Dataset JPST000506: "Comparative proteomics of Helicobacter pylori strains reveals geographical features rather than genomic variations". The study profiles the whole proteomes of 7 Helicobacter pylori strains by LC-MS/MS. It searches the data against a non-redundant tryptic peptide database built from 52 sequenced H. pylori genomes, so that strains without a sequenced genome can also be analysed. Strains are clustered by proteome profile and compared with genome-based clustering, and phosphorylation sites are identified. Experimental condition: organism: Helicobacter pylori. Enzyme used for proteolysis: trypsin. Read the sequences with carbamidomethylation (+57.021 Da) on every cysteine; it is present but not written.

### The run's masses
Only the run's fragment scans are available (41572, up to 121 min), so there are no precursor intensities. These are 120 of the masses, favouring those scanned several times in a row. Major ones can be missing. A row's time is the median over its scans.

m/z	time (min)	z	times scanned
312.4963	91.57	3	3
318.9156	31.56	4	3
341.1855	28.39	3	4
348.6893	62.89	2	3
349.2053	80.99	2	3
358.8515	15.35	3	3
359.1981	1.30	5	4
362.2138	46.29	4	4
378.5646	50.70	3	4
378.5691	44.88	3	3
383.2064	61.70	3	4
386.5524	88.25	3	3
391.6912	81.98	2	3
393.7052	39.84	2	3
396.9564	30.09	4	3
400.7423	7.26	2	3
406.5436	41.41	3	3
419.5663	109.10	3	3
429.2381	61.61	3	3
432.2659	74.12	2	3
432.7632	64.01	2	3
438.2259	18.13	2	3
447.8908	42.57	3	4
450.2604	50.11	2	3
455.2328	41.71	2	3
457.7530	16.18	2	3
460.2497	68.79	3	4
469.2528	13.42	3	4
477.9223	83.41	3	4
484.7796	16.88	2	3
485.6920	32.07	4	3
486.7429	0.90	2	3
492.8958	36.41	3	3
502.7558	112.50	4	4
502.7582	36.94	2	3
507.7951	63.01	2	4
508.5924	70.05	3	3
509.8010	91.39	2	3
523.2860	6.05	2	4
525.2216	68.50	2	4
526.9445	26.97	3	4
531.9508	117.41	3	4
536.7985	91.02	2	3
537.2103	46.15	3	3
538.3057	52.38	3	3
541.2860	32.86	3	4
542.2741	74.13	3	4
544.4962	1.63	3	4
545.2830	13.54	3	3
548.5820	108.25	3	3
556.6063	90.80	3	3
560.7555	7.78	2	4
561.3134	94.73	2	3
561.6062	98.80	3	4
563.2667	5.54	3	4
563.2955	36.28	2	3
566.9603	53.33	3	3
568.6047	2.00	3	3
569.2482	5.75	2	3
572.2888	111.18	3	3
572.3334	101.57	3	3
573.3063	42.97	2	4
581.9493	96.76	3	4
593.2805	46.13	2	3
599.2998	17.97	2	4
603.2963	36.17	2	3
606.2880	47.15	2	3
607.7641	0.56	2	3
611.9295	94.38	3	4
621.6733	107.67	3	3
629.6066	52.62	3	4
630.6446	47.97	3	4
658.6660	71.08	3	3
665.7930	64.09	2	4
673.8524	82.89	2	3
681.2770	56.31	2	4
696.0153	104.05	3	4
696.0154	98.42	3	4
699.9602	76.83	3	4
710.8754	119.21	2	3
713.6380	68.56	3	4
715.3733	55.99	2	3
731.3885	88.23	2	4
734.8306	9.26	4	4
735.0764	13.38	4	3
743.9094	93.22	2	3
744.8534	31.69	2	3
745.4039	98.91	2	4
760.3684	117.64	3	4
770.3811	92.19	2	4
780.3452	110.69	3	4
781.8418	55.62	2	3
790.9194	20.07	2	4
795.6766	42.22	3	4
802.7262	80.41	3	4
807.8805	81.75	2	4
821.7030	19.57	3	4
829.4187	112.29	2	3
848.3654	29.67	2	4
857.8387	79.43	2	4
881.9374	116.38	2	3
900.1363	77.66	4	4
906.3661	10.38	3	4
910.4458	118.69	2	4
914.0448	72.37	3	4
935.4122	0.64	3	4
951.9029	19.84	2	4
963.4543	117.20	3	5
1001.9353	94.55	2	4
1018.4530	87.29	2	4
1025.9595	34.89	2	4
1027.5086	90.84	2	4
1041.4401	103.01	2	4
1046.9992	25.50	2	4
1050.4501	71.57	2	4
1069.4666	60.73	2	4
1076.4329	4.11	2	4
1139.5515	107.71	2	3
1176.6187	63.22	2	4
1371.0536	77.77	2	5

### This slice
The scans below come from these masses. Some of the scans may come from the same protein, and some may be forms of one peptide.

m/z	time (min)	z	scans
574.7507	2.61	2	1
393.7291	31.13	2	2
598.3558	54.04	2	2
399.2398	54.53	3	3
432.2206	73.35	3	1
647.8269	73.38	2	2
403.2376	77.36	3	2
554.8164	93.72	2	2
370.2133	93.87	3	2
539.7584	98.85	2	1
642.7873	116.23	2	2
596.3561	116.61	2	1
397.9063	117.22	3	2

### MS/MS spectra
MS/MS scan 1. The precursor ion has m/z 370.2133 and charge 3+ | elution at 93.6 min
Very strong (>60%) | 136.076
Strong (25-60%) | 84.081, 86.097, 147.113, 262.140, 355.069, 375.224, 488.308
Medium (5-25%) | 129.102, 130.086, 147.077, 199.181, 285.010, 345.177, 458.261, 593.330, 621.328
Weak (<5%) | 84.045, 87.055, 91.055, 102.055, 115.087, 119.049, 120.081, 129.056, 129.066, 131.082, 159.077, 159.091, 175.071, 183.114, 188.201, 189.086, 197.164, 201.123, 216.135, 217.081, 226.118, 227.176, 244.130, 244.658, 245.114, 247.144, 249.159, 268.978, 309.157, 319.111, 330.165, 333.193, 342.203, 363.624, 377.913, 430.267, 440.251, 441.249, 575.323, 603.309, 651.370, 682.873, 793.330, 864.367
Top hit: KSELYLLDK
Chance of being right: 0.99
From: GDP-L-fucose synthase (fcl, A0A1A9H713)
Annotated peaks: {"84.045": "immonium E-H2O", "84.081": "immonium K-NH3", "86.097": "immonium L/I", "102.055": "immonium E", "129.102": "y1-H2O", "130.086": "y1-NH3", "136.076": "immonium Y", "147.113": "y1", "189.086": "int(SE-CO)", "199.181": "int(LL-CO)", "216.135": "b2", "217.081": "int(SE)", "227.176": "int(LL)", "244.130": "y2-H2O", "244.658": "y4 2+", "245.114": "y2-NH3", "262.140": "y2", "330.165": "int(SEL)", "342.203": "int(LLD)", "345.177": "b3", "375.224": "y3", "430.267": "a4", "440.251": "b4-H2O", "458.261": "b4", "488.308": "y4", "593.330": "a5", "603.309": "b5-H2O", "621.328": "b5", "651.370": "y5"}

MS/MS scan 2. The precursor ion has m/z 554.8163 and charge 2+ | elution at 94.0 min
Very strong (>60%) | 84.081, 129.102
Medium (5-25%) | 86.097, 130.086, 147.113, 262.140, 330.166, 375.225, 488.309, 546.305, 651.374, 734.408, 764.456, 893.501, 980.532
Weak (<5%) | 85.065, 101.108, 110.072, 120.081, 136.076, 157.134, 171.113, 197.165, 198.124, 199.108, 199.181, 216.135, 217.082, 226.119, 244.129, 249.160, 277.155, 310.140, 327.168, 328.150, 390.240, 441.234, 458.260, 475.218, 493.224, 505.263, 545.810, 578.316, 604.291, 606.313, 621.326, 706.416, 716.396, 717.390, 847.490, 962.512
Same neutral mass as scan 1, in a different charge state and at about the same time. The peaks in common include that scan's b2, b4, b5, y1, y2, y3, y4 and y5.
Top hit: KSELYLLDK
Chance of being right: 0.99
From: GDP-L-fucose synthase (fcl, A0A1A9H713)
Annotated peaks: {"84.081": "immonium K-NH3", "86.097": "immonium L/I", "101.108": "a1", "129.102": "y1-H2O", "130.086": "y1-NH3", "136.076": "immonium Y", "147.113": "y1", "198.124": "b2-H2O", "199.108": "b2-NH3", "216.135": "b2", "217.082": "int(SE)", "244.129": "y2-H2O", "249.160": "int(LY-CO)", "262.140": "y2", "277.155": "int(LY)", "327.168": "b3-H2O", "328.150": "b3-NH3", "330.166": "int(SEL)", "375.225": "y3", "390.240": "int(LYL)", "441.234": "b4-NH3", "458.260": "b4", "488.309": "y4", "505.263": "int(YLLD)", "545.810": "precursor-H2O 2+", "546.305": "precursor-NH3 2+", "604.291": "b5-NH3", "621.326": "b5", "651.374": "y5", "706.416": "a6", "716.396": "b6-H2O", "717.390": "b6-NH3", "734.408": "b6", "764.456": "y6", "847.490": "b7", "893.501": "y7", "962.512": "b8", "980.532": "y8"}

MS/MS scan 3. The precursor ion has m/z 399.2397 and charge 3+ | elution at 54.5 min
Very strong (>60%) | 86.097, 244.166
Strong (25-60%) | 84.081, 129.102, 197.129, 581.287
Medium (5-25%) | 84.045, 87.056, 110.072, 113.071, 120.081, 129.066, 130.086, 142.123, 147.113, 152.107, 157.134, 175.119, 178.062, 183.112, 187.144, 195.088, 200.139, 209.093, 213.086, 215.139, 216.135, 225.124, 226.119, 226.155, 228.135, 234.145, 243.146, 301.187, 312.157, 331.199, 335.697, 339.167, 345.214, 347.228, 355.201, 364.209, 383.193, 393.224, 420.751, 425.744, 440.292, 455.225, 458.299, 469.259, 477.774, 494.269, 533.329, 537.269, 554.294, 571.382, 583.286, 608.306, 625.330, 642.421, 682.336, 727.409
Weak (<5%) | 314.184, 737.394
Top hit: NKPDVALLTPK
Chance of being right: 0.99
From: GDP-L-fucose synthase (fcl, A0A1A9H713)
Annotated peaks: {"84.081": "immonium K-NH3", "86.097": "immonium L/I", "87.056": "a1", "113.071": "b2-H2O 2+", "129.102": "y1-H2O", "130.086": "y1-NH3", "147.113": "y1", "187.144": "int(LT-CO)", "197.129": "int(LT-H2O)", "213.086": "int(PD)", "215.139": "int(LT)", "226.119": "b2-NH3", "226.155": "y2-H2O", "243.146": "b2", "244.166": "y2", "312.157": "int(PDV)", "345.214": "y3", "383.193": "int(PDVA)", "440.292": "y4-H2O", "455.225": "b4", "458.299": "y4", "537.269": "b5-NH3", "554.294": "b5", "571.382": "y5", "608.306": "b6-NH3", "625.330": "b6", "642.421": "y6"}

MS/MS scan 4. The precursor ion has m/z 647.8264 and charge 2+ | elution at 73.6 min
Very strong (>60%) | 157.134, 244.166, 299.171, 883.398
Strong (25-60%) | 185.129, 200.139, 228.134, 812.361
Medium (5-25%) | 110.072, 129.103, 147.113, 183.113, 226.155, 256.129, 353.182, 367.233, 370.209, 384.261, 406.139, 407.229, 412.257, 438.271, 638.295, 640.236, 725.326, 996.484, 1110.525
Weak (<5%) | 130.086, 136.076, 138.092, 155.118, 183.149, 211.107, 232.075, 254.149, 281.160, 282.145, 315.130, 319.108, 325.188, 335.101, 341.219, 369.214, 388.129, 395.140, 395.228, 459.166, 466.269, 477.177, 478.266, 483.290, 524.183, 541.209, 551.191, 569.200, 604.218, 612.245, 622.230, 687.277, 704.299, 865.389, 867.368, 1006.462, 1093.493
Top hit: AINLASSCAYPK
Chance of being right: 0.99
From: GDP-L-fucose synthase (fcl, A0A1A9H713)
Annotated peaks: {"129.103": "y1-H2O", "130.086": "y1-NH3", "136.076": "immonium Y", "147.113": "y1", "157.134": "a2", "185.129": "b2", "200.139": "int(IN-CO)", "226.155": "y2-H2O", "228.134": "int(IN)", "232.075": "int(CA)", "244.166": "y2", "281.160": "b3-H2O", "282.145": "b3-NH3", "299.171": "b3", "319.108": "int(SCA)", "335.101": "int(SSC)", "341.219": "int(INL)", "384.261": "a4", "395.140": "int(CAY)", "395.228": "b4-NH3", "406.139": "int(ASSC)", "407.229": "y3", "412.257": "b4", "466.269": "b5-NH3", "478.266": "y4", "483.290": "b5", "638.295": "y5", "725.326": "y6", "812.361": "y7", "865.389": "y8-H2O", "883.398": "y8", "996.484": "y9", "1093.493": "y10-NH3", "1110.525": "y10"}

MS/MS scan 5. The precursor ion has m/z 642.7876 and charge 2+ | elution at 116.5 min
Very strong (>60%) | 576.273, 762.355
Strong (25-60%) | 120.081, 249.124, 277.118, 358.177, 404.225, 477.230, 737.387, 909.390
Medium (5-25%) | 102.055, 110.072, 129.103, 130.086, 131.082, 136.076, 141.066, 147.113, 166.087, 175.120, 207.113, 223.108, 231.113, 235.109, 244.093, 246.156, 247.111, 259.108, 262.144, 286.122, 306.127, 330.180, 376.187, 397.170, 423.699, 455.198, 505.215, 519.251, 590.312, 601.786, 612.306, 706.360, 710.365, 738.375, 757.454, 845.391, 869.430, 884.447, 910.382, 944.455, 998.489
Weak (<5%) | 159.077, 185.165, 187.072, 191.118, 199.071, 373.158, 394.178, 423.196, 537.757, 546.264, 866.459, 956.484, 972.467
Top hit: EFVM[Oxidation]WGDGTAR
Chance of being right: 0.99
From: a variant or close relative of GDP-L-fucose synthase (fcl, A0A1A9H713)
Annotated peaks: {"102.055": "a1", "120.081": "immonium F", "131.082": "int(GT-CO)", "141.066": "int(GT-H2O)", "159.077": "int(GT)", "175.120": "y1", "246.156": "y2", "247.111": "int(VM[Oxidation])", "249.124": "a2", "259.108": "b2-H2O", "277.118": "b2", "330.180": "y3-NH3", "358.177": "b3-H2O", "376.187": "b3", "394.178": "int(FVM[Oxidation])", "404.225": "y4", "423.196": "y8-CH4SO 2+", "455.198": "y8 2+", "505.215": "b4-H2O", "519.251": "y5", "576.273": "y6", "762.355": "y7", "845.391": "y8-CH4SO", "909.390": "y8", "944.455": "y9-CH4SO"}

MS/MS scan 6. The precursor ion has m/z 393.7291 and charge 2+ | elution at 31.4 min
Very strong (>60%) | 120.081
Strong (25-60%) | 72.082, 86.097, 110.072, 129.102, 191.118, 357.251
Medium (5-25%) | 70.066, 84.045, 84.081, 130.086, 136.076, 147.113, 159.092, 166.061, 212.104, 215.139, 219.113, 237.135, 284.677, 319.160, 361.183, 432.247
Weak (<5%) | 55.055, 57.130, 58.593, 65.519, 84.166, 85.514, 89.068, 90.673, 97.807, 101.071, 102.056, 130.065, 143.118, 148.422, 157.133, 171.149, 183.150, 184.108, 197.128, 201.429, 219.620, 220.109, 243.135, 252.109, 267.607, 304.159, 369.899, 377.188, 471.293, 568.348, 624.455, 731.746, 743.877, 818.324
Top hit: FAPNPLK
Chance of being right: 0.90
From: GDP-L-fucose synthase (fcl, A0A1A9H713)
Annotated peaks: {"70.066": "immonium P", "84.081": "immonium K-NH3", "86.097": "immonium L/I", "120.081": "immonium F", "129.102": "y1-H2O", "130.086": "y1-NH3", "147.113": "y1", "184.108": "int(PN-CO)", "191.118": "a2", "212.104": "int(PN)", "219.113": "b2", "284.677": "y5 2+", "357.251": "y3", "471.293": "y4", "568.348": "y5"}

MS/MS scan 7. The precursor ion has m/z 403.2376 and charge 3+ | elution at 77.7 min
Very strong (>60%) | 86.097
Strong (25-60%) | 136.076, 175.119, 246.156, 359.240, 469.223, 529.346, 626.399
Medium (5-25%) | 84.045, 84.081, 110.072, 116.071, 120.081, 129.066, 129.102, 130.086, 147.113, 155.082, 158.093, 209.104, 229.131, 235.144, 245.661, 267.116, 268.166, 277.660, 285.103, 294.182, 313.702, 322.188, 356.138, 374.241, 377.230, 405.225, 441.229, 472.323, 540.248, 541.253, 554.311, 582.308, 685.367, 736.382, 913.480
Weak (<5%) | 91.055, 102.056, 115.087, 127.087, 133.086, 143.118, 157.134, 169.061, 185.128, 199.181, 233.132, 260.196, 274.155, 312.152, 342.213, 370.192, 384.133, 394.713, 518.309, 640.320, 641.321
Top hit: IAHM[Oxidation]IPGLIAR
Chance of being right: 0.99
From: GDP-L-fucose synthase (fcl, A0A1A9H713)
Annotated peaks: {"86.097": "immonium L/I", "110.072": "immonium H", "127.087": "int(PG-CO)", "155.082": "int(PG)", "157.134": "a2", "158.093": "y1-NH3", "175.119": "y1", "185.128": "b2", "209.104": "int(AH)", "229.131": "y2-NH3", "246.156": "y2", "268.166": "int(IPG)", "285.103": "int(HM[Oxidation])", "313.702": "y6 2+", "322.188": "b3", "342.213": "y3-NH3", "356.138": "int(AHM[Oxidation])", "359.240": "y3", "405.225": "b4-CH4SO", "441.229": "a4", "469.223": "b4", "472.323": "y4", "518.309": "b5-CH4SO", "529.346": "y5", "554.311": "a5", "582.308": "b5", "626.399": "y6", "736.382": "b7"}

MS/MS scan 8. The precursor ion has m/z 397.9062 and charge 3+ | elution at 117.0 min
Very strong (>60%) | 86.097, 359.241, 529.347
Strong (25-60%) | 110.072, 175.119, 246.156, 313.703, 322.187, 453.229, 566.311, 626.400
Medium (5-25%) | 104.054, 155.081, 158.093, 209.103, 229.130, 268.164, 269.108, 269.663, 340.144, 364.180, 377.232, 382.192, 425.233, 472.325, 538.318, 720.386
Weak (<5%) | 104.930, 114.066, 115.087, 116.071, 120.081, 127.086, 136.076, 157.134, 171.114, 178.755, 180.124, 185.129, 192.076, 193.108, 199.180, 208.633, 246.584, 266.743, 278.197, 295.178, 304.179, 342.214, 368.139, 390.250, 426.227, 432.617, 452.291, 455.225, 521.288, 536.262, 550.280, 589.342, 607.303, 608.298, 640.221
Compared with scan 7, this peptide measures about 15.99 Da lighter. The peaks in common include scan 7's b3, y1, y2, y3, y4, y5, y6 and y6 2+. Shifted by that mass: scan 7's b4 to 453.229, b5 to 566.311, b7 to 720.386.
Top hit: IAHMIPGLIAR
Chance of being right: 0.99
From: GDP-L-fucose synthase (fcl, A0A1A9H713)
Annotated peaks: {"86.097": "immonium L/I", "104.054": "immonium M", "110.072": "immonium H", "127.086": "int(PG-CO)", "155.081": "int(PG)", "157.134": "a2", "158.093": "y1-NH3", "171.114": "int(GL)", "175.119": "y1", "180.124": "y3 2+", "185.129": "b2", "209.103": "int(AH)", "229.130": "y2-NH3", "246.156": "y2", "268.164": "int(IPG)", "269.108": "int(HM)", "304.179": "b3-H2O", "313.703": "y6 2+", "322.187": "b3", "340.144": "int(AHM)", "342.214": "y3-NH3", "359.241": "y3", "382.192": "int(HMI)", "425.233": "a4", "453.229": "b4", "472.325": "y4", "529.347": "y5", "538.318": "a5", "566.311": "b5", "626.400": "y6", "720.386": "b7"}

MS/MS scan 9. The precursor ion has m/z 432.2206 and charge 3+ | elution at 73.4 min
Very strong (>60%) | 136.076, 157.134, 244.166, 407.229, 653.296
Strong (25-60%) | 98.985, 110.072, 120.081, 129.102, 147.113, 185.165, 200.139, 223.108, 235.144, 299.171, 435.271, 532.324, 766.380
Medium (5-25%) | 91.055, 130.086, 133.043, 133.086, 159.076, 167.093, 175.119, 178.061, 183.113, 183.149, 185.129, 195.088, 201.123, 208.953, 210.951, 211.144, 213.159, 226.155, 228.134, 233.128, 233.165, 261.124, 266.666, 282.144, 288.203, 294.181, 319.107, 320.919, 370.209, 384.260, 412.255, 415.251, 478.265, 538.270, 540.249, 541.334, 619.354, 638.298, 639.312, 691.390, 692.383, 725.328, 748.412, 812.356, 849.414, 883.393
Same neutral mass as scan 4, in a different charge state and at about the same time. Recurring here: scan 4's y1, y2, y3, y4, y5, y6, y7 and y8.
Top hit: AINLASSCAYPK
Chance of being right: 0.99
From: GDP-L-fucose synthase (fcl, A0A1A9H713)
Annotated peaks: {"129.102": "y1-H2O", "130.086": "y1-NH3", "133.043": "immonium C(cam)", "136.076": "immonium Y", "147.113": "y1", "157.134": "a2", "185.129": "b2", "226.155": "y2-H2O", "244.166": "y2", "282.144": "b3-NH3", "299.171": "b3", "319.107": "int(SCA)", "384.260": "a4", "407.229": "y3", "412.255": "b4", "478.265": "y4", "638.298": "y5", "725.328": "y6", "812.356": "y7", "883.393": "y8"}

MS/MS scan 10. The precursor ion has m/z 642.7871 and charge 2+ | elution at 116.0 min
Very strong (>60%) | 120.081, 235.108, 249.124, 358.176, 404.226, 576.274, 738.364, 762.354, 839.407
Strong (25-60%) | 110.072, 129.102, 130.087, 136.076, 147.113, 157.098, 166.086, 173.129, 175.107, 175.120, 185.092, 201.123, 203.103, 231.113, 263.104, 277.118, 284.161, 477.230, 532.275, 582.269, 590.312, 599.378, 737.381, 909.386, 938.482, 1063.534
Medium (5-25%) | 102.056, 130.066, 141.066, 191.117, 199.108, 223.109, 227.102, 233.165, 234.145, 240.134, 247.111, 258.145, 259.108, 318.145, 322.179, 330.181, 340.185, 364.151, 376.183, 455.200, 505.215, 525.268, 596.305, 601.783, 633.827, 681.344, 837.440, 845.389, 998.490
Same precursor as scan 5. Recurring here: scan 5's b2, b3, y1, y4, y6, y7, y8 and y8 2+.
Top hit: EFVM[Oxidation]WGDGTAR
Chance of being right: 0.99
From: a variant or close relative of GDP-L-fucose synthase (fcl, A0A1A9H713)
Annotated peaks: {"102.056": "a1", "120.081": "immonium F", "175.120": "y1", "249.124": "a2", "259.108": "b2-H2O", "277.118": "b2", "330.181": "y3-NH3", "358.176": "b3-H2O", "376.183": "b3", "404.226": "y4", "455.200": "y8 2+", "505.215": "b4-H2O", "576.274": "y6", "762.354": "y7", "845.389": "y8-CH4SO", "909.386": "y8"}
Further peaks fit a co-eluting peptide: ASENFFITNDK [z=2] - y1 147.113, y4 477.230, y5 590.312, y6 737.381, y8 998.490

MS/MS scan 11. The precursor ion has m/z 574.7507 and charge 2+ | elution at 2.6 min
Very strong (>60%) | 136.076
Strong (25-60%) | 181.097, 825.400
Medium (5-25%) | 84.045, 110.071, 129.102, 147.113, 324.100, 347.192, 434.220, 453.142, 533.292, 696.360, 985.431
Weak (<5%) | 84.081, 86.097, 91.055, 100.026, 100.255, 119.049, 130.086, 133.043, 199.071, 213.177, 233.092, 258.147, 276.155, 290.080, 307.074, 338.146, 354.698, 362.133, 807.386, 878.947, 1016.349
Top hit: YCEYVSAEK
Chance of being right: 0.99
From: GDP-L-fucose synthase (fcl, A0A1A9H713)
Annotated peaks: {"84.045": "immonium E-H2O", "84.081": "immonium K-NH3", "129.102": "y1-H2O", "130.086": "y1-NH3", "133.043": "immonium C(cam)", "136.076": "immonium Y", "147.113": "y1", "258.147": "y2-H2O", "276.155": "y2", "290.080": "int(CE)", "324.100": "b2", "347.192": "y3", "434.220": "y4", "453.142": "b3", "533.292": "y5", "696.360": "y6", "807.386": "y7-H2O", "825.400": "y7", "985.431": "y8"}

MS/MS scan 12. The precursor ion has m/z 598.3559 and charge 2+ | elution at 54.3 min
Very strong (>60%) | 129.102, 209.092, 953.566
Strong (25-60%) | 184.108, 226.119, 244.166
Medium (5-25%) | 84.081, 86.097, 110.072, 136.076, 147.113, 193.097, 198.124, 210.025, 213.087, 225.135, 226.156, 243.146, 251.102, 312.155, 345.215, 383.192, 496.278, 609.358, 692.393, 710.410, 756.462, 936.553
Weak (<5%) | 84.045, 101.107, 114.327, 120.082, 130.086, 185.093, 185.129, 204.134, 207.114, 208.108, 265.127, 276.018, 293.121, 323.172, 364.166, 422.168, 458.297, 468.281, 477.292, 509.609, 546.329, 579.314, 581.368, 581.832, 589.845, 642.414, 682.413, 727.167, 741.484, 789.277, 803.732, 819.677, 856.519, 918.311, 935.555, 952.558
Same neutral mass as scan 3, at another charge and at about the same time. Recurring here: scan 3's b2, y1, y2, y3, y4 and y6.
Top hit: NKPDVALLTPK
Chance of being right: 0.99
From: GDP-L-fucose synthase (fcl, A0A1A9H713)
Annotated peaks: {"84.081": "immonium K-NH3", "86.097": "immonium L/I", "101.107": "immonium K", "129.102": "y1-H2O", "130.086": "y1-NH3", "147.113": "y1", "225.135": "b2-H2O", "226.119": "b2-NH3", "226.156": "y2-H2O", "243.146": "b2", "244.166": "y2", "312.155": "int(PDV)", "323.172": "b3-NH3", "345.215": "y3", "383.192": "int(PDVA)", "458.297": "y4", "468.281": "y9-H2O 2+", "477.292": "y9 2+", "496.278": "int(PDVAL)", "589.845": "precursor-NH3 2+", "609.358": "int(PDVALL)", "642.414": "y6", "741.484": "y7", "856.519": "y8", "935.555": "y9-H2O", "936.553": "y9-NH3", "952.558": "b9", "953.566": "y9"}

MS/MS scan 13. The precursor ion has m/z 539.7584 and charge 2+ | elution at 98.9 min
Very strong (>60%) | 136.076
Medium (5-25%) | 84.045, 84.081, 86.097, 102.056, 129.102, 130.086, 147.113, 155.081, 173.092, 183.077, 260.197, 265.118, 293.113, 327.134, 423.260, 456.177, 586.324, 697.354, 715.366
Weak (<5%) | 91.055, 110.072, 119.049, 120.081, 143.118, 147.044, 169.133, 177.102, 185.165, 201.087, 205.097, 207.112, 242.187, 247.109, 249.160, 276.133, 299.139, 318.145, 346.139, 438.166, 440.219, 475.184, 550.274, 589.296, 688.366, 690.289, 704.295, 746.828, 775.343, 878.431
Top hit: EAYEYYLK
Chance of being right: 0.99
From: GDP-L-fucose synthase (fcl, A0A1A9H713)
Annotated peaks: {"84.045": "immonium E-H2O", "84.081": "immonium K-NH3", "86.097": "immonium L/I", "102.056": "a1", "129.102": "y1-H2O", "130.086": "y1-NH3", "136.076": "immonium Y", "147.113": "y1", "173.092": "a2", "183.077": "b2-H2O", "201.087": "b2", "242.187": "y2-H2O", "260.197": "y2", "265.118": "int(YE-CO)", "293.113": "int(YE)", "299.139": "int(YY-CO)", "327.134": "int(YY)", "346.139": "b3-H2O", "423.260": "y3", "438.166": "int(YEY-H2O)", "440.219": "int(YYL)", "456.177": "int(YEY)", "475.184": "b4-H2O", "586.324": "y4", "697.354": "y5-H2O", "715.366": "y5", "878.431": "y6"}

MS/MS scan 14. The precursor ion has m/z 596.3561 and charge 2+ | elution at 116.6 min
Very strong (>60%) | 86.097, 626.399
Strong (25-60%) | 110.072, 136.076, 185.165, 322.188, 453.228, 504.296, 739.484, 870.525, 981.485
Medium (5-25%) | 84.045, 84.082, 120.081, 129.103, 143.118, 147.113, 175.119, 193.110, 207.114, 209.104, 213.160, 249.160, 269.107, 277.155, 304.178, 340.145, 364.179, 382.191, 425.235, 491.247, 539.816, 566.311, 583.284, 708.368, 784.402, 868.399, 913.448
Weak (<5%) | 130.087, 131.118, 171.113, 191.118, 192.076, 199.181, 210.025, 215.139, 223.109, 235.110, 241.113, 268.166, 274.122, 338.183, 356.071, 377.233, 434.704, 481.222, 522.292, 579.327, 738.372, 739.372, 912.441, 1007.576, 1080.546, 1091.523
The same neutral mass as scan 8, in a different charge state and at about the same time. Recurring here: scan 8's b3, b4, b5, y1 and y6.
Top hit: IAHMIPGLIAR
Chance of being right: 0.99
From: GDP-L-fucose synthase (fcl, A0A1A9H713)
Annotated peaks: {"86.097": "immonium L/I", "110.072": "immonium H", "143.118": "int(GL-CO)", "171.113": "int(GL)", "175.119": "y1", "209.104": "int(AH)", "241.113": "int(HM-CO)", "268.166": "int(IPG)", "269.107": "int(HM)", "304.178": "b3-H2O", "322.188": "b3", "340.145": "int(AHM)", "382.191": "int(HMI)", "425.235": "a4", "453.228": "b4", "504.296": "y9 2+", "539.816": "y10 2+", "566.311": "b5", "626.399": "y6", "739.484": "y7", "870.525": "y8", "1007.576": "y9"}
Further peaks fit a co-eluting peptide: IVLCEQIYR [z=2] - b2 213.160, y2 338.183, y4 579.327, y5 708.368, y6 868.399, y7 981.485, y8 1080.546

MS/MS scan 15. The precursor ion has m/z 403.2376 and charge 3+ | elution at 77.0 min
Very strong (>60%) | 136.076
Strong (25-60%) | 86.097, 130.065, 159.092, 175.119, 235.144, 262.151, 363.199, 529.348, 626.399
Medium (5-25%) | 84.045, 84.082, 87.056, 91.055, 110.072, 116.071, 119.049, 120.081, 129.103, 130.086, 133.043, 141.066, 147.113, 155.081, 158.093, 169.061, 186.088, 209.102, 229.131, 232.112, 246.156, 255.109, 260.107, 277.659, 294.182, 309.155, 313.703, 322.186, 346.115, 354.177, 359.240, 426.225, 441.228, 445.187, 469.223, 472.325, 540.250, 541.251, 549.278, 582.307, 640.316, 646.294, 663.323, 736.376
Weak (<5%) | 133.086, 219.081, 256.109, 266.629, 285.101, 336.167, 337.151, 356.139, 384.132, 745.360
Same precursor as scan 7. Shared peaks include that scan's b7, y1, y2, y3, y4, y5, y6 and y6 2+.
Top hit: IAHM[Oxidation]IPGLIAR
Chance of being right: 0.99
From: GDP-L-fucose synthase (fcl, A0A1A9H713)
Annotated peaks: {"86.097": "immonium L/I", "110.072": "immonium H", "158.093": "y1-NH3", "175.119": "y1", "229.131": "y2-NH3", "246.156": "y2", "313.703": "y6 2+", "322.186": "b3", "356.139": "int(AHM[Oxidation])", "359.240": "y3", "441.228": "a4", "469.223": "b4", "472.325": "y4", "529.348": "y5", "582.307": "b5", "626.399": "y6", "736.376": "b7"}

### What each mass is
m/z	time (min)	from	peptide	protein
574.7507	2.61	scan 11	YCEYVSAEK	fcl
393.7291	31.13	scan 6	FAPNPLK	fcl
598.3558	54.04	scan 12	NKPDVALLTPK	fcl
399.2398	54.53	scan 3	NKPDVALLTPK	fcl
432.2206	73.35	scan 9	AINLASSCAYPK	fcl
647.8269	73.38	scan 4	AINLASSCAYPK	fcl
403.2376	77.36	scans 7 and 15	IAHM[Oxidation]IPGLIAR	fcl
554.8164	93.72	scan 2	KSELYLLDK	fcl
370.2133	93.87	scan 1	KSELYLLDK	fcl
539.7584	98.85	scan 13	EAYEYYLK	fcl
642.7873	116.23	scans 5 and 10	EFVM[Oxidation]WGDGTAR	a variant or close relative of fcl
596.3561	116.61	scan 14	IAHMIPGLIAR	fcl
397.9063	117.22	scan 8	IAHMIPGLIAR	fcl

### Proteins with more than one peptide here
- Scans 1, 2, 3, 4, 5, 6, 7, 8, 9, 10, 11, 12, 13, 14 and 15: 8 peptides of GDP-L-fucose synthase (fcl, A0A1A9H713) or of its close relatives.